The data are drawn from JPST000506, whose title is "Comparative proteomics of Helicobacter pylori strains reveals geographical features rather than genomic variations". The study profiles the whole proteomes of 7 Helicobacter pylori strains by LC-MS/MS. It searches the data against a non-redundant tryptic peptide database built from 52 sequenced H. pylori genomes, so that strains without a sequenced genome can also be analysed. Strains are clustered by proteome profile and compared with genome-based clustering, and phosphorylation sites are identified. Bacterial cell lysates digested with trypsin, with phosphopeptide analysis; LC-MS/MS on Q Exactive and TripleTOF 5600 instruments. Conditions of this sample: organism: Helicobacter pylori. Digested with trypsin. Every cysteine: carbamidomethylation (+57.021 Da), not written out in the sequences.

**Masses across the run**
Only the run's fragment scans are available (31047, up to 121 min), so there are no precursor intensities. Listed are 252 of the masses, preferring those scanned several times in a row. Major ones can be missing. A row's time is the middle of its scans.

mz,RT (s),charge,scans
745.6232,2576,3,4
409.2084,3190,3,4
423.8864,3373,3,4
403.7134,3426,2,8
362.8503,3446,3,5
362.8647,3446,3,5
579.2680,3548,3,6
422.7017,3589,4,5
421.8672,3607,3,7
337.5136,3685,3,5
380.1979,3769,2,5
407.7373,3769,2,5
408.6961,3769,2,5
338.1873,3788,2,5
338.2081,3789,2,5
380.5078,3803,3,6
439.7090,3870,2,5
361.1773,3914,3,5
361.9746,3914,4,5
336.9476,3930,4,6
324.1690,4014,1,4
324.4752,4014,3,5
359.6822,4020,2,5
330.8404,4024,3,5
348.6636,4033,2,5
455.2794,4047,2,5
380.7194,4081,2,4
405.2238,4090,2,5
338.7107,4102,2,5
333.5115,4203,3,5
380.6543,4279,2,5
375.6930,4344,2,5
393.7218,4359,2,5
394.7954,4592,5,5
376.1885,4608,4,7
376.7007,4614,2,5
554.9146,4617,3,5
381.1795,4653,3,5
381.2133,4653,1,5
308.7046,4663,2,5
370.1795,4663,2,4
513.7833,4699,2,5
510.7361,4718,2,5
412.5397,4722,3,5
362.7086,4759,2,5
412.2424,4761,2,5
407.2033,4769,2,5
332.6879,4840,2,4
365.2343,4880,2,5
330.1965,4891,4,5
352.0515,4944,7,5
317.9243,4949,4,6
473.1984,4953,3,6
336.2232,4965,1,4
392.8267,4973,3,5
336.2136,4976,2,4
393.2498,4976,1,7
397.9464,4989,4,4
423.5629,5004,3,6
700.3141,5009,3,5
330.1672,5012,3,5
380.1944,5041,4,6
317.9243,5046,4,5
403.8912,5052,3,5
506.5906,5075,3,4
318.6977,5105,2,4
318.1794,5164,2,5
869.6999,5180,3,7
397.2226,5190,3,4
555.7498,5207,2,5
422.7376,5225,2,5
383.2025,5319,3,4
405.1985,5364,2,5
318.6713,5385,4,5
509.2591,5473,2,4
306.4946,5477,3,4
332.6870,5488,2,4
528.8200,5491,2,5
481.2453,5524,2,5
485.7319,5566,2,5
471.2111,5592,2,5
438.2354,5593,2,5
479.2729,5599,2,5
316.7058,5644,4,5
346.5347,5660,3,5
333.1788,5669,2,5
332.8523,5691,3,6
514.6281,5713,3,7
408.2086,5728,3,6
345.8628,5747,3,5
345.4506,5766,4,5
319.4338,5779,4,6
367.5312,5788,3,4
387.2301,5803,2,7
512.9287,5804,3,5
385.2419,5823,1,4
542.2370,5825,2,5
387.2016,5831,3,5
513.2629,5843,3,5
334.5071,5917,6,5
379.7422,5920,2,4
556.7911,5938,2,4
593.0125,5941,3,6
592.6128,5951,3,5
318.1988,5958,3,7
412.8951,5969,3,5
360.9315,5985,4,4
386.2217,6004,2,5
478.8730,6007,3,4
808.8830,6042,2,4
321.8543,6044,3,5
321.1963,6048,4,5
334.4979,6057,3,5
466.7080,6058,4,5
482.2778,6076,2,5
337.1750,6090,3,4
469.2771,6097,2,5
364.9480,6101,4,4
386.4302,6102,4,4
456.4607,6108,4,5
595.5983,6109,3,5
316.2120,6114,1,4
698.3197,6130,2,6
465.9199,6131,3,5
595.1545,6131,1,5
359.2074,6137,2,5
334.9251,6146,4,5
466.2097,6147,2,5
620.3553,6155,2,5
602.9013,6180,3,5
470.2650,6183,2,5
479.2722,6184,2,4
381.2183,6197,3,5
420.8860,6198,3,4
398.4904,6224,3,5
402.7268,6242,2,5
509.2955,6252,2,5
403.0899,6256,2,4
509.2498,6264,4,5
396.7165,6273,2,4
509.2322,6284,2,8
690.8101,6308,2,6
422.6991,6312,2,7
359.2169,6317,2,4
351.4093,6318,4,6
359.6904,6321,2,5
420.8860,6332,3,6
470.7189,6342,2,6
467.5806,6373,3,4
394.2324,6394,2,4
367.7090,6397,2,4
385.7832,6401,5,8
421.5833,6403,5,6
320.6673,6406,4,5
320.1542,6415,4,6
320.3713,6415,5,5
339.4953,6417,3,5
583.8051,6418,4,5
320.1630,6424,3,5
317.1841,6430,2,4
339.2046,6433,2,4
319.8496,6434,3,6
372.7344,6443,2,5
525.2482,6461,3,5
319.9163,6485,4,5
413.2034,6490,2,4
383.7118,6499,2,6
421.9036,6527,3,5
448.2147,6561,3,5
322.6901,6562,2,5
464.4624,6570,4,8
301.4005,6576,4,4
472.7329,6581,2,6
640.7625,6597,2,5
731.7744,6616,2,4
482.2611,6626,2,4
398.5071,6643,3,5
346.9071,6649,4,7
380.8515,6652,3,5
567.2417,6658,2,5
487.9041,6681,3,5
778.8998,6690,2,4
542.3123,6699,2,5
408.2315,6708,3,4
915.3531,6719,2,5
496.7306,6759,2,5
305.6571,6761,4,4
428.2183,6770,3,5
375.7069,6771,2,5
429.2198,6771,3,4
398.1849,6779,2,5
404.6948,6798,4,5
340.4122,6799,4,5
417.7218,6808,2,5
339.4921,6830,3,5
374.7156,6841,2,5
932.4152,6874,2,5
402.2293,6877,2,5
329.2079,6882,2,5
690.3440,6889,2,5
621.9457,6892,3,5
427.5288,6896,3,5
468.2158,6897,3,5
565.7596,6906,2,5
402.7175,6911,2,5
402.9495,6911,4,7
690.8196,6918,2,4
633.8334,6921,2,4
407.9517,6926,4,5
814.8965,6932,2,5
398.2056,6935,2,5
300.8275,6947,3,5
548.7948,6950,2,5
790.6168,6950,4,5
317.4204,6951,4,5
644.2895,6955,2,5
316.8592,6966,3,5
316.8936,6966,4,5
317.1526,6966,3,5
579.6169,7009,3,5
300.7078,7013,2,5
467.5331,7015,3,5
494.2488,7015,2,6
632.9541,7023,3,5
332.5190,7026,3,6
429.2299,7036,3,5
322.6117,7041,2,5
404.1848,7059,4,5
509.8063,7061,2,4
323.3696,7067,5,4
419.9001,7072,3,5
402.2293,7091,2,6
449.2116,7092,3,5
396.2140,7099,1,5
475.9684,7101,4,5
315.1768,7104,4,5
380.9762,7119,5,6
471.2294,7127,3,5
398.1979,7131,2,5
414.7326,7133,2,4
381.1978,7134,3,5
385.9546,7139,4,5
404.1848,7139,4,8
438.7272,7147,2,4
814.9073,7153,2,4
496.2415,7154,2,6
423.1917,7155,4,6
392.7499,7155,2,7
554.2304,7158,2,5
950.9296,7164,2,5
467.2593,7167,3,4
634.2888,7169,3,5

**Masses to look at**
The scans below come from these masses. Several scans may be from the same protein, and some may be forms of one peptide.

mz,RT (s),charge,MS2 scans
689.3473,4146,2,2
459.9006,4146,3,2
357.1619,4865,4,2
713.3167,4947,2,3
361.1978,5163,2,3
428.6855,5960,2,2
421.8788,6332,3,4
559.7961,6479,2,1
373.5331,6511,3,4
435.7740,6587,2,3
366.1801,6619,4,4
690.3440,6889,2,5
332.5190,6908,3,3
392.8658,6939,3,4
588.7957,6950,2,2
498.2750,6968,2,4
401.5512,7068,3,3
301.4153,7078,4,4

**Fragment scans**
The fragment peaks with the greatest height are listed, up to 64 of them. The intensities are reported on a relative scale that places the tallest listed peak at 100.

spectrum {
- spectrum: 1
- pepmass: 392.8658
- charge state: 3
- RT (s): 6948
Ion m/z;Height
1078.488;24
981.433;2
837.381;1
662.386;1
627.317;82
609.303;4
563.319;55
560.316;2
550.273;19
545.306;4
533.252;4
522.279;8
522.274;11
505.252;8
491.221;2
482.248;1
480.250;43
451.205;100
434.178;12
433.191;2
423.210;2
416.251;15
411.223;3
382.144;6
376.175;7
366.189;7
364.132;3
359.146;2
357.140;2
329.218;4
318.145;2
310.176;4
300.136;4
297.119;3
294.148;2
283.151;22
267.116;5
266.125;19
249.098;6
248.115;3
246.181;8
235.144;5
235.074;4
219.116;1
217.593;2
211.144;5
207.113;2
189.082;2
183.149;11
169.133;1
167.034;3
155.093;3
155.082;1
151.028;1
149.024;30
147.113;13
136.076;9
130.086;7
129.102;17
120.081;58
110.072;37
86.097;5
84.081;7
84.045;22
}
Top hit: HQQGVFSM[+15.9949]VK - secure, 99%
Protein: Uridylate kinase (pyrH, P56106)
Fragment assignments: imm Q-17 at 84.045 | imm K-17 at 84.081 | imm H at 110.072 | imm F at 120.081 | y1-18 at 129.102 | y1-17 at 130.086 | y1 at 147.113 | b3-17^2 at 189.082 | b4-17^2 at 217.593 | int. SM[+15.9949] at 235.074 | y2 at 246.181 | b2-18 at 248.115 | b2-17 at 249.098 | b2 at 266.125 | y3-64 at 329.218 | int. FSM[+15.9949]-18 at 364.132 | a3 at 366.189 | b3-18 at 376.175 | int. FSM[+15.9949] at 382.144 | y4-64 at 416.251 | a4 at 423.210 | b4-18 at 433.191 | b4-17 at 434.178 | b4 at 451.205 | y4 at 480.250 | a5 at 522.279 | b5-17 at 533.252 | b5 at 550.273 | y5-64 at 563.319 | y5-18 at 609.303 | y5 at 627.317 | y6-64 at 662.386

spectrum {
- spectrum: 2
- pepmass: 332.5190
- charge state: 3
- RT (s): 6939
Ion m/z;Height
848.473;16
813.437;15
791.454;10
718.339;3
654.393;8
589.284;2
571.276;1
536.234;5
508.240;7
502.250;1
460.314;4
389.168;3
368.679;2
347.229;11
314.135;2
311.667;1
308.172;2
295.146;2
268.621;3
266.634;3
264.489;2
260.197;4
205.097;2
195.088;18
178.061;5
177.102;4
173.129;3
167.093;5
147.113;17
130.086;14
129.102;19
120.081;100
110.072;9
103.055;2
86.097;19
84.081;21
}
Top hit: FGHGHLSLK - secure, 99%
Protein: Sialidase (F7218_04965, A0A7K1P0K0)
Fragment assignments: imm K-17 at 84.081 | imm L/I at 86.097 | imm H at 110.072 | imm F at 120.081 | y1-18 at 129.102 | y1-17 at 130.086 | y1 at 147.113 | int. GH-28 at 167.093 | a2 at 177.102 | int. GH at 195.088 | b2 at 205.097 | y2 at 260.197 | y7^3 at 264.489 | b5^2 at 268.621 | int. GHL at 308.172 | y3 at 347.229 | b7^2 at 368.679 | int. GHGH at 389.168 | y4 at 460.314 | a5 at 508.240 | b5 at 536.234 | y6 at 654.393 | b7-18 at 718.339 | y7 at 791.454 | y8 at 848.473

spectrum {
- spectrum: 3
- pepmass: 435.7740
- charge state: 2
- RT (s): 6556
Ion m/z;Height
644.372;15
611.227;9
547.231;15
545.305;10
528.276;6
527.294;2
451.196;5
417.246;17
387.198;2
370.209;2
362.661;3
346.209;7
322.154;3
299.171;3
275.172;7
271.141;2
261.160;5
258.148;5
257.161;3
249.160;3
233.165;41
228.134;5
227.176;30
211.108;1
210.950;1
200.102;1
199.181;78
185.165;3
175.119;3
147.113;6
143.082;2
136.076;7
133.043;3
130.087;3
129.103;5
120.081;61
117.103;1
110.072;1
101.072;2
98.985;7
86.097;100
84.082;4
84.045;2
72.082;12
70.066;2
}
Top hit: LLVQAAQK - secure, 99%
Protein: a variant or close relative of Chaperone protein DnaK (dnaK, P55994)
Fragment assignments: imm V at 72.082 | imm Q-17 at 84.045 | imm K-17 at 84.082 | imm L/I at 86.097 | imm Q at 101.072 | y1-18 at 129.103 | y1-17 at 130.087 | int. AA at 143.082 | y1 at 147.113 | a2 at 199.181 | int. QA at 200.102 | b2 at 227.176 | int. VQ at 228.134 | y2-18 at 257.161 | y2-17 at 258.148 | int. QAA at 271.141 | y2 at 275.172 | int. VQA at 299.171 | y3 at 346.209 | int. VQAA at 370.209 | y4 at 417.246 | y5-17 at 528.276 | y5 at 545.305 | y6 at 644.372

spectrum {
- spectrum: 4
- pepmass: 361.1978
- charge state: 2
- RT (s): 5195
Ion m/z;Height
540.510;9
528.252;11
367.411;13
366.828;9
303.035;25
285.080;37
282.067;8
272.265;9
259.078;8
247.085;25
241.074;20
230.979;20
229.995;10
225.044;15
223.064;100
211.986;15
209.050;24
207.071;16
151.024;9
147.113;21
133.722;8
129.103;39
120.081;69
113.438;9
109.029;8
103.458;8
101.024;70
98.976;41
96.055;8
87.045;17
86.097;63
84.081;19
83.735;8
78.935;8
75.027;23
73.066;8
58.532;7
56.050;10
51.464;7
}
Top hit: no peptide assigned

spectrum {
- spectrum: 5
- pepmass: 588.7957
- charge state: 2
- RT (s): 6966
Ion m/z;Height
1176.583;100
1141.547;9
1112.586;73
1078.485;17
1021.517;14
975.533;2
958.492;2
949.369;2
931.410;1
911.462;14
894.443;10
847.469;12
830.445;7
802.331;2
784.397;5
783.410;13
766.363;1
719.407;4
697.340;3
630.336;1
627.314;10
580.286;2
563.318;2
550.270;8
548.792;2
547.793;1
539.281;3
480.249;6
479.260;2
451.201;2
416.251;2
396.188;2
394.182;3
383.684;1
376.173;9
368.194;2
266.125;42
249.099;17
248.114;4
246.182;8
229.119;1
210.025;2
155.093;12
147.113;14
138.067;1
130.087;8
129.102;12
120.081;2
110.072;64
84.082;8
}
The same neutral mass as scan 1, in a different charge state and at about the same time. Shared peaks include scan 1's b2, b4, b5, y1, y2, y4 and y5.
Top hit: HQQGVFSM[+15.9949]VK - secure, 99%
Protein: Uridylate kinase (pyrH, P56106)
Fragment assignments: imm K-17 at 84.082 | imm H at 110.072 | imm F at 120.081 | y1-18 at 129.102 | y1-17 at 130.087 | y1 at 147.113 | y2 at 246.182 | b2-18 at 248.114 | b2-17 at 249.099 | b2 at 266.125 | b3-18 at 376.173 | b7-18^2 at 383.684 | b3 at 394.182 | y4-64 at 416.251 | b4 at 451.201 | y4 at 480.249 | b5 at 550.270 | y5-64 at 563.318 | prec-17^2 at 580.286 | y5 at 627.314 | b6 at 697.340 | y7-64 at 719.407 | b7-18 at 766.363 | y7 at 783.410 | y8-64 at 847.469 | y8-17 at 894.443 | y8 at 911.462 | b8 at 931.410 | y9-18 at 1021.517 | prec at 1176.583

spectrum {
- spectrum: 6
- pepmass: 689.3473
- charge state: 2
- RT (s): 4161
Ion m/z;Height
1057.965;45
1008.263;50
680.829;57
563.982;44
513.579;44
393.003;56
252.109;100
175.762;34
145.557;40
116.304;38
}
Top hit: NHADSLVHQTQK - uncertain, 60%
Protein: a variant or close relative of Chaperone protein DnaK (dnaK, P55994), if the peptide is right
Fragment assignments: b2 at 252.109 | prec-17^2 at 680.829

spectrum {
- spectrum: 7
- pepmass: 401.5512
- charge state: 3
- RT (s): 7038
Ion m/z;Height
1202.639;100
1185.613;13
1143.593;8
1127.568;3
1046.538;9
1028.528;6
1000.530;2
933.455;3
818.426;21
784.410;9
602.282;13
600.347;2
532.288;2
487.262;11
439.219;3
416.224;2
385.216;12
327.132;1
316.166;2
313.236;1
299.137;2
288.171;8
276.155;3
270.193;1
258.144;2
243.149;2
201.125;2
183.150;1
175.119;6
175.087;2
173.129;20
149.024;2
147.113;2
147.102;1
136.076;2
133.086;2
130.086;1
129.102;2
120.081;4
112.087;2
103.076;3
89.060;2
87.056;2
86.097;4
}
Top hit: RIDFNRPER - secure, 99%
Protein: Uncharacterized protein (EGV97_07840, A0A1V3BLI8)
Fragment assignments: imm L/I at 86.097 | imm N at 87.056 | imm R-17 at 112.087 | imm F at 120.081 | y1 at 175.119 | b2 at 270.193 | b3 at 385.216 | b4 at 532.288 | y6 at 818.426 | y7 at 933.455 | a8 at 1000.530 | b8 at 1028.528 | y8 at 1046.538 | prec at 1202.639

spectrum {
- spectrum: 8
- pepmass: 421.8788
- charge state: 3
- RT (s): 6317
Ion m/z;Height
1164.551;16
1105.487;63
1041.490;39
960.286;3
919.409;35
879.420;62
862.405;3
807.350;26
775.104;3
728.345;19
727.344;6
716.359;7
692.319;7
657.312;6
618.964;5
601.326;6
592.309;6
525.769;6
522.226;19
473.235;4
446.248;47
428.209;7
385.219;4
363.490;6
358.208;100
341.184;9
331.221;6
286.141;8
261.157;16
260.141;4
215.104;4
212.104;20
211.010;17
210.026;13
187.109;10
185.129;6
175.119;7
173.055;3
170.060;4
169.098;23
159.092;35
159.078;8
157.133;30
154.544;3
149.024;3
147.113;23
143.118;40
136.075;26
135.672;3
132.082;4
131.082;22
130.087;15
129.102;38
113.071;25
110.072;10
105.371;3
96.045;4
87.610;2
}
Top hit: VDGIYDKDPNK - secure, 99%
Protein: Uridylate kinase (pyrH, P56106)
Fragment assignments: y1-18 at 129.102 | y1-17 at 130.087 | y2^2 at 131.082 | imm Y at 136.075 | y1 at 147.113 | a2 at 187.109 | b2 at 215.104 | y2 at 261.157 | int. DGI at 286.141 | y3-17 at 341.184 | y3 at 358.208 | y4 at 473.235 | y5 at 601.326 | y6 at 716.359 | y7-17 at 862.405 | y7 at 879.420 | y10 at 1164.551

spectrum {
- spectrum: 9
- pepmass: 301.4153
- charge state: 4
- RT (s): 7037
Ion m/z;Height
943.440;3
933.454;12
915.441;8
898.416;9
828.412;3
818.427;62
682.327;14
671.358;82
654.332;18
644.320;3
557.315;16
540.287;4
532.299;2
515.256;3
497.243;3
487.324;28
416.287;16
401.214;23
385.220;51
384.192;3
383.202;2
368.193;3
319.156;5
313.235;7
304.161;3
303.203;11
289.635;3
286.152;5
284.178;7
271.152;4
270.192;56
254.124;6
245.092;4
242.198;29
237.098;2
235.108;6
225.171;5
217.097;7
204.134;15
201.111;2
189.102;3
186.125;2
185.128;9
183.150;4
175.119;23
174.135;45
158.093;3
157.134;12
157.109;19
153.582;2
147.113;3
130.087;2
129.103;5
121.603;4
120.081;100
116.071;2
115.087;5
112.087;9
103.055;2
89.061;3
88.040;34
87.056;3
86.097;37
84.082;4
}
Same neutral mass as scan 7, in a different charge state and at about the same time. Shared peaks include scan 7's b2, b3, y1, y6 and y7.
Top hit: RIDFNRPER - secure, 99%
Protein: Uncharacterized protein (EGV97_07840, A0A1V3BLI8)
Fragment assignments: imm L/I at 86.097 | imm N at 87.056 | imm D at 88.040 | imm R-17 at 112.087 | imm F at 120.081 | y1-18 at 157.109 | y1-17 at 158.093 | y1 at 175.119 | y3^2 at 201.111 | a2 at 242.198 | b2 at 270.192 | int. NR at 271.152 | y2-18 at 286.152 | y2 at 304.161 | b3-17 at 368.193 | y3-18 at 383.202 | y3-17 at 384.192 | b3 at 385.220 | y3 at 401.214 | int. NRPE at 497.243 | b4-17 at 515.256 | y4-17 at 540.287 | y4 at 557.315 | y5-17 at 654.332 | y5 at 671.358 | y6 at 818.427 | y7-18 at 915.441 | y7 at 933.454

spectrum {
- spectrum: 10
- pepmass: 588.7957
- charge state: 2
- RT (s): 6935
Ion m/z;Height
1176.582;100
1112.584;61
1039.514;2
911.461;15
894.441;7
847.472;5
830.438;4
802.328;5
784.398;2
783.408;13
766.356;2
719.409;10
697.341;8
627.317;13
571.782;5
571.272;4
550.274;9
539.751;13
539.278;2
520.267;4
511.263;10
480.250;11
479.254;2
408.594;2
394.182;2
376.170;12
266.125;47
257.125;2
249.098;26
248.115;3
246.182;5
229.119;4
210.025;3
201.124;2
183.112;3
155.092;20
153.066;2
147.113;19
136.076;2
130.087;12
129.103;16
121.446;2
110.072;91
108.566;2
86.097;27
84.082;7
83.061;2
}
The same precursor as scan 5. Recurring here: that scan's b5, b6, y1, y2, y4, y5, y7 and y8.
Top hit: HQQGVFSM[+15.9949]VK - secure, 99%
Protein: Uridylate kinase (pyrH, P56106)
Fragment assignments: imm K-17 at 84.082 | imm H at 110.072 | y1-18 at 129.103 | y1-17 at 130.087 | y1 at 147.113 | y2 at 246.182 | b2-18 at 248.115 | b2-17 at 249.098 | int. QQ at 257.125 | b2 at 266.125 | b3-18 at 376.170 | b3 at 394.182 | y4 at 480.250 | y9-18^2 at 511.263 | y9^2 at 520.267 | b5 at 550.274 | y5 at 627.317 | b6 at 697.341 | y7-64 at 719.409 | b7-18 at 766.356 | y7 at 783.408 | y8-64 at 847.472 | y8-17 at 894.441 | y8 at 911.461 | y9 at 1039.514 | prec at 1176.582

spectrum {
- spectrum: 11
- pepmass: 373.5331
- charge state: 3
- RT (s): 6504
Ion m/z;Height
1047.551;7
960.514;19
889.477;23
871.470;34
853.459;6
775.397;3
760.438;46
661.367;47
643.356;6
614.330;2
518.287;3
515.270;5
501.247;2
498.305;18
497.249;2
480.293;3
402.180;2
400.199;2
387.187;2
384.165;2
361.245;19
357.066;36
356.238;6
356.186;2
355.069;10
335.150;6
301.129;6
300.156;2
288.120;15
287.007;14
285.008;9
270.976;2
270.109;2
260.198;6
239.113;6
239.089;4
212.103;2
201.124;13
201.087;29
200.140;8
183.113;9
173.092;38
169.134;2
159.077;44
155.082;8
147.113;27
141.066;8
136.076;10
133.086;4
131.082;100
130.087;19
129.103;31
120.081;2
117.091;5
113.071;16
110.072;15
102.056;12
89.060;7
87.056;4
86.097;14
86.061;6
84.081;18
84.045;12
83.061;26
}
Top hit: ASAEVYHTLK - secure, 99%
Protein: Enolase (eno, P48285)
Fragment assignments: imm E-18 at 84.045 | imm K-17 at 84.081 | imm L/I at 86.097 | imm E at 102.056 | imm H at 110.072 | y1-18 at 129.103 | y1-17 at 130.087 | a2 at 131.082 | imm Y at 136.076 | b2-18 at 141.066 | y1 at 147.113 | b2 at 159.077 | int. AE-28 at 173.092 | int. AE at 201.087 | b3-18 at 212.103 | int. HT at 239.113 | y2 at 260.198 | int. SAE-18 at 270.109 | int. SAE at 288.120 | int. AEV at 300.156 | int. YH at 301.129 | y3 at 361.245 | int. YHT-18 at 384.165 | int. SAEV at 387.187 | int. VYH at 400.199 | int. YHT at 402.180 | y4-18 at 480.293 | y4 at 498.305 | int. VYHT at 501.247 | y9-18^2 at 515.270 | y5-18 at 643.356 | y5 at 661.367 | y6 at 760.438 | y7-18 at 871.470 | y7 at 889.477 | y8 at 960.514 | y9 at 1047.551

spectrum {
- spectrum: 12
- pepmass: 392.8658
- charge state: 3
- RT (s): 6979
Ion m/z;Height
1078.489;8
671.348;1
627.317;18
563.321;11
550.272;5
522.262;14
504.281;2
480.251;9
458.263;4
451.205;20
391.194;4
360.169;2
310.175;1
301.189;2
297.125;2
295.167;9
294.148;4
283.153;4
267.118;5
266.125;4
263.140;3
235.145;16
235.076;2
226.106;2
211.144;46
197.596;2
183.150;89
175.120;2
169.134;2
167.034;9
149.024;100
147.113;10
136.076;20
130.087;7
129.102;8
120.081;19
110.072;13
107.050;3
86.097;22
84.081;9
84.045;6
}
The same precursor as scan 1. Recurring here: scan 1's b2, b4, b5, y1, y4 and y5.
Top hit: HQQGVFSM[+15.9949]VK - secure, 98%
Protein: Uridylate kinase (pyrH, P56106)
Fragment assignments: imm Q-17 at 84.045 | imm K-17 at 84.081 | imm H at 110.072 | imm F at 120.081 | y1-18 at 129.102 | y1-17 at 130.087 | y1 at 147.113 | b3^2 at 197.596 | b4^2 at 226.106 | b2 at 266.125 | b4 at 451.205 | y4 at 480.251 | b5 at 550.272 | y5-64 at 563.321 | y5 at 627.317

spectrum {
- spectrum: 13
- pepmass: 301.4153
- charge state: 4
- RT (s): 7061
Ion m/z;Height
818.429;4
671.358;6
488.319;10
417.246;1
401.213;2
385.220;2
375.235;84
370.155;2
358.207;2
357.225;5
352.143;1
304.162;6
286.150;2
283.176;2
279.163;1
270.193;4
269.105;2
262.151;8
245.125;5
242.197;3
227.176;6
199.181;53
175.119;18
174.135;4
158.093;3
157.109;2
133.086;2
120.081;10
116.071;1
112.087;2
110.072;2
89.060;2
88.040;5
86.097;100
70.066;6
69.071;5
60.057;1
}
Same precursor as scan 9 and at about the same time. Recurring here: that scan's b2, b3, y1, y2, y3, y5 and y6.
Top hit: RIDFNRPER - secure, 99%
Protein: Uncharacterized protein (EGV97_07840, A0A1V3BLI8)
Fragment assignments: imm P at 70.066 | imm L/I at 86.097 | imm D at 88.040 | imm R-17 at 112.087 | imm F at 120.081 | y1-18 at 157.109 | y1-17 at 158.093 | y1 at 175.119 | a2 at 242.197 | b2 at 270.193 | y4^2 at 279.163 | y2-18 at 286.150 | y2 at 304.162 | a3 at 357.225 | b3 at 385.220 | y3 at 401.213 | y5 at 671.358 | y6 at 818.429

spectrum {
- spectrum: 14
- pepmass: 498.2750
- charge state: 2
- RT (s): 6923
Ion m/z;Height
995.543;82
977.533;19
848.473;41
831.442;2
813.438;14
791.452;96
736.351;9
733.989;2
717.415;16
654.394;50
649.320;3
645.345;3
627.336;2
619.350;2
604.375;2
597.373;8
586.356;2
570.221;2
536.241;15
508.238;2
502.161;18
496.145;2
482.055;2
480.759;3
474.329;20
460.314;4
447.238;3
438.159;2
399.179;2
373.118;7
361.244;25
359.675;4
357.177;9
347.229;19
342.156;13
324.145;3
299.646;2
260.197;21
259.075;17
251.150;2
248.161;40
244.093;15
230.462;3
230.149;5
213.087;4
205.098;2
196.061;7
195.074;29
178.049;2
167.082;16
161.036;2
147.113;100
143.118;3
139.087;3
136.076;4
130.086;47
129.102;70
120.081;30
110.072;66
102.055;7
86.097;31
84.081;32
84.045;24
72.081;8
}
The same neutral mass as scan 2, in a different charge state and at about the same time. Recurring here: that scan's b5, y1, y2, y3, y4, y6, y7 and y8.
Top hit: FGHGHLSLK - secure, 99%
Protein: Sialidase (F7218_04965, A0A7K1P0K0)
Fragment assignments: imm K-17 at 84.081 | imm L/I at 86.097 | imm H at 110.072 | imm F at 120.081 | y1-18 at 129.102 | y1-17 at 130.086 | y1 at 147.113 | b2 at 205.098 | int. HL at 251.150 | y2 at 260.197 | b3-18 at 324.145 | b3 at 342.156 | y3 at 347.229 | b7-18^2 at 359.675 | b4 at 399.179 | y4 at 460.314 | a5 at 508.238 | b5 at 536.241 | y5 at 597.373 | b6 at 649.320 | y6 at 654.394 | b7 at 736.351 | y7 at 791.452 | y8 at 848.473 | prec at 995.543

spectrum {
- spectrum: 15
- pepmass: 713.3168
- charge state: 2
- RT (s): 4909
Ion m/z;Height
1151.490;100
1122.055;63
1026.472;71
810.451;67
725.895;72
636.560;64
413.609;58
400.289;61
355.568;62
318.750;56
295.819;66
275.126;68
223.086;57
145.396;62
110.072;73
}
Top hit: HHAYQCVMSHR - uncertain, 60%
Protein: Enolase (eno, P48285), if the peptide is right
Fragment assignments: imm H at 110.072 | b2 at 275.126 | y9 at 1151.490

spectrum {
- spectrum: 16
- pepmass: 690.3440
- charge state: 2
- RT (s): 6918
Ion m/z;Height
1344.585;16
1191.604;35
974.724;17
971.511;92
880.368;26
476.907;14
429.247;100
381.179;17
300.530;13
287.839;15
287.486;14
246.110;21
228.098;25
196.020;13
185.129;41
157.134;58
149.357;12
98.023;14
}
Top hit: STGYGEDLKPNAK - probable, 90%
Protein: Lipoprotein (F7218_01930, A0A7K1NZ19)
Fragment assignments: b3-18 at 228.098 | b3 at 246.110 | y4 at 429.247 | y9 at 971.511 | y11 at 1191.604

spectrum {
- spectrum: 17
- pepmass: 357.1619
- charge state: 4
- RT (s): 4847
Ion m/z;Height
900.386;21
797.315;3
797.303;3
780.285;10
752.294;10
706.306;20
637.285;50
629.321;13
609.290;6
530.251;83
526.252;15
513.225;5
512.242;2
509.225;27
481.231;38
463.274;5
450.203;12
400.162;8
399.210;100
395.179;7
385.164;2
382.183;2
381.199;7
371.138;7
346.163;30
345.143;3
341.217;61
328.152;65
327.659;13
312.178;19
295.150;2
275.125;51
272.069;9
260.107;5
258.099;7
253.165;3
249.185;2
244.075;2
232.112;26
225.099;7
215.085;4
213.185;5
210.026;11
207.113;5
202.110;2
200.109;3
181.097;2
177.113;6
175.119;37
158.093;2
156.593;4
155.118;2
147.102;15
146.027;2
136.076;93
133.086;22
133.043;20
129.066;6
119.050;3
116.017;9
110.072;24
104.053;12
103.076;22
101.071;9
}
Top hit: HHAYQCVMSHR - secure, 99%
Protein: Enolase (eno, P48285)
Fragment assignments: imm Q at 101.071 | imm M at 104.053 | imm H at 110.072 | imm C(cam) at 133.043 | imm Y at 136.076 | y2^2 at 156.593 | y1-17 at 158.093 | y1 at 175.119 | y3^2 at 200.109 | int. SH at 225.099 | int. CV-28 at 232.112 | int. CV at 260.107 | b2 at 275.125 | y2-17 at 295.150 | y2 at 312.178 | b3-18 at 328.152 | b3 at 346.163 | y3-18 at 381.199 | y3-17 at 382.183 | y6^2 at 395.179 | y3 at 399.210 | y7-18^2 at 450.203 | a4 at 481.231 | b4 at 509.225 | y4-18 at 512.242 | y4-17 at 513.225 | y4 at 530.251 | a5 at 609.290 | y5 at 629.321 | b5 at 637.285 | b6-17 at 780.285 | b6 at 797.315 | y7-17 at 900.386

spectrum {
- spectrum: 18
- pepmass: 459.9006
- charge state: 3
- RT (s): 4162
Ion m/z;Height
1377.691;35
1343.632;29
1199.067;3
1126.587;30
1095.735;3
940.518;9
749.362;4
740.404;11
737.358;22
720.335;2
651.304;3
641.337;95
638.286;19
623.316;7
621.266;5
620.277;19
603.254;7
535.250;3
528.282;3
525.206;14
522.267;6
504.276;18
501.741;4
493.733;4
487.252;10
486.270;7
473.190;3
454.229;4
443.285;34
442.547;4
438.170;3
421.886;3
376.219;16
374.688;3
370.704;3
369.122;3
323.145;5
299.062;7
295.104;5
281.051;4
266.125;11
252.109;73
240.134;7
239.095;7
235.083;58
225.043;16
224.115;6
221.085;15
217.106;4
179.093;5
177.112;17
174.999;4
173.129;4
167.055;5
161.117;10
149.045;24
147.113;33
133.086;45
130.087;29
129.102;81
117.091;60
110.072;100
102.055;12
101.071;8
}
Top hit: NHADSLVHQTQK - secure, 99%
Protein: a variant or close relative of Chaperone protein DnaK (dnaK, P55994)
Fragment assignments: imm Q at 101.071 | imm H at 110.072 | y1-18 at 129.102 | y1-17 at 130.087 | y1 at 147.113 | a2 at 224.115 | b2-17 at 235.083 | b2 at 252.109 | int. HQ at 266.125 | b3 at 323.145 | y6^2 at 370.704 | y3 at 376.219 | y11^3 at 421.886 | b4 at 438.170 | prec-17^3 at 454.229 | y4-18 at 486.270 | y4-17 at 487.252 | b9^2 at 501.741 | y4 at 504.276 | b5 at 525.206 | y9^2 at 528.282 | b6-18 at 620.277 | b6-17 at 621.266 | b6 at 638.286 | y5 at 641.337 | b7-17 at 720.335 | b7 at 737.358 | y6 at 740.404 | y8 at 940.518 | y10 at 1126.587 | prec at 1377.691

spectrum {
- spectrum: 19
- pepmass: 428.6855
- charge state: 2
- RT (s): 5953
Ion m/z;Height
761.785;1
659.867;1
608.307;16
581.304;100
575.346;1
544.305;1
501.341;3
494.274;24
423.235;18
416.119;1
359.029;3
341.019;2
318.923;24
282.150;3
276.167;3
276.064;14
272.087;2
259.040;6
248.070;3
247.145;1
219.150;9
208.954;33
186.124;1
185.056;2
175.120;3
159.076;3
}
Top hit: DCSAFTR - secure, 99%
Protein: Lipoprotein (F7218_01930, A0A7K1NZ19)
Fragment assignments: int. SA at 159.076 | y1 at 175.120 | a2 at 248.070 | b2 at 276.064 | y2 at 276.167 | y5-18^2 at 282.150 | b4-18 at 416.119 | y3 at 423.235 | y4 at 494.274 | y5 at 581.304

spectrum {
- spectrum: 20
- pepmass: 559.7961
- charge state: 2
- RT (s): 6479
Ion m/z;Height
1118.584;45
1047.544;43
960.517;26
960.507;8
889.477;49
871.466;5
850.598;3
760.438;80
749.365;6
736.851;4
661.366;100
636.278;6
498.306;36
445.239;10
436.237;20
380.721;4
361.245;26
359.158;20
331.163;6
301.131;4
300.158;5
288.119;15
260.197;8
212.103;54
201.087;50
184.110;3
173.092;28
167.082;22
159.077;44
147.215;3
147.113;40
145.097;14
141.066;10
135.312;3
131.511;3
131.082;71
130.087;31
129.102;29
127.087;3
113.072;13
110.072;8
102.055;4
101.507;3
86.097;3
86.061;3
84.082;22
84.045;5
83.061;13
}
Same neutral mass as scan 11, at another charge and at about the same time. Recurring here: scan 11's y2, y3, y4, y5, y6, y7, y8 and y9.
Top hit: ASAEVYHTLK - secure, 99%
Protein: Enolase (eno, P48285)
Fragment assignments: imm E-18 at 84.045 | imm K-17 at 84.082 | imm L/I at 86.097 | imm E at 102.055 | imm H at 110.072 | y1-18 at 129.102 | y1-17 at 130.087 | a2 at 131.082 | b2-18 at 141.066 | y1 at 147.113 | b2 at 159.077 | int. AE-28 at 173.092 | int. AE at 201.087 | b3-18 at 212.103 | y2 at 260.197 | int. SAE at 288.119 | int. AEV at 300.158 | int. YH at 301.131 | a4 at 331.163 | b4 at 359.158 | y3 at 361.245 | y6^2 at 380.721 | y7-18^2 at 436.237 | y7^2 at 445.239 | y4 at 498.306 | y5 at 661.366 | y6 at 760.438 | y7-18 at 871.466 | y7 at 889.477 | y8 at 960.517 | y9 at 1047.544 | prec at 1118.584

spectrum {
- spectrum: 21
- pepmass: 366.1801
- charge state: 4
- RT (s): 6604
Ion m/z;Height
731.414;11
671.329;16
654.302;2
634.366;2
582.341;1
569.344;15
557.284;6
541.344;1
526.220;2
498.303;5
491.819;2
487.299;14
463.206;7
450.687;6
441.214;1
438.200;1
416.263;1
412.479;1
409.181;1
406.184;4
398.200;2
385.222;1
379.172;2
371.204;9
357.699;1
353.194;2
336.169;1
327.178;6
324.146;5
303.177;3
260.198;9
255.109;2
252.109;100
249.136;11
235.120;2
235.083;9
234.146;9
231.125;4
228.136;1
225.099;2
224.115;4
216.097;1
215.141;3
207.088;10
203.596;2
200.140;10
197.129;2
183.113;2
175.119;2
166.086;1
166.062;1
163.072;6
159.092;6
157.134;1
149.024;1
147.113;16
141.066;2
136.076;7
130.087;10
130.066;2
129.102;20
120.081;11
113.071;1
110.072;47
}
Top hit: HNPGGTNINWHSK - secure, 99%
Protein: Hop family outer membrane protein HopE (hopE, A0A0L6D671)
Fragment assignments: imm H at 110.072 | y1-18 at 129.102 | y1-17 at 130.087 | y1 at 147.113 | imm W at 159.092 | int. NI-28 at 200.140 | b4^2 at 203.596 | int. HS-18 at 207.088 | int. TN at 216.097 | a2 at 224.115 | int. HS at 225.099 | int. NI at 228.136 | y2 at 234.146 | b2-17 at 235.083 | b2 at 252.109 | int. WH at 324.146 | y5^2 at 336.169 | y3-18 at 353.194 | y3 at 371.204 | b4 at 406.184 | y7-17^2 at 441.214 | b5 at 463.206 | y4 at 557.284 | y5-17 at 654.302 | y5 at 671.329

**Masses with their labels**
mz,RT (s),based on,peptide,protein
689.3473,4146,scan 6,NHADSLVHQTQK (uncertain),"a variant or close relative of dnaK, if the peptide is right"
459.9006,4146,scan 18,NHADSLVHQTQK,a variant or close relative of dnaK
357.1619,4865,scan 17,HHAYQCVMSHR,eno
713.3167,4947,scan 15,HHAYQCVMSHR (uncertain),"eno, if the peptide is right"
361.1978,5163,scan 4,unknown,-
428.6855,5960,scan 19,DCSAFTR,Lipoprotein (A0A7K1NZ19)
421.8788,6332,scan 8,VDGIYDKDPNK,pyrH
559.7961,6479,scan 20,ASAEVYHTLK,eno
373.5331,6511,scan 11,ASAEVYHTLK,eno
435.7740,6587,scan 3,LLVQAAQK,a variant or close relative of dnaK
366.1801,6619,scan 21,HNPGGTNINWHSK,hopE
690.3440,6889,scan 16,STGYGEDLKPNAK,Lipoprotein (A0A7K1NZ19)
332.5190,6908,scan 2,FGHGHLSLK,Sialidase (A0A7K1P0K0)
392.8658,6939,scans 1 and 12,HQQGVFSM[+15.9949]VK,pyrH
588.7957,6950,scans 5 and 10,HQQGVFSM[+15.9949]VK,pyrH
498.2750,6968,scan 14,FGHGHLSLK,Sialidase (A0A7K1P0K0)
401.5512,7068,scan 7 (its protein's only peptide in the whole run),RIDFNRPER,Uncharacterized protein (A0A1V3BLI8) (rests on one peptide)
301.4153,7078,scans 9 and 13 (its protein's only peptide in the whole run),RIDFNRPER,Uncharacterized protein (A0A1V3BLI8) (rests on one peptide)

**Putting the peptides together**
- Scans 1, 5, 8, 10 and 12: 2 peptides of Uridylate kinase (pyrH, P56106). These scans cover residues 166-176 and 231-240 of its 240 residues.
- Scans 3 and 18: 2 peptides of Chaperone protein DnaK (dnaK, P55994) or of its close relatives. Scan 6 may belong here too.
- Scans 11, 17 and 20: 2 peptides of Enolase (eno, P48285). These scans cover residues 181-190 and 357-367 of its 426 residues. Scan 15 may belong here too.
- Scans 16 and 19: 2 peptides of Lipoprotein (F7218_01930, A0A7K1NZ19). These scans cover residues 91-103 and 314-320 of its 457 residues.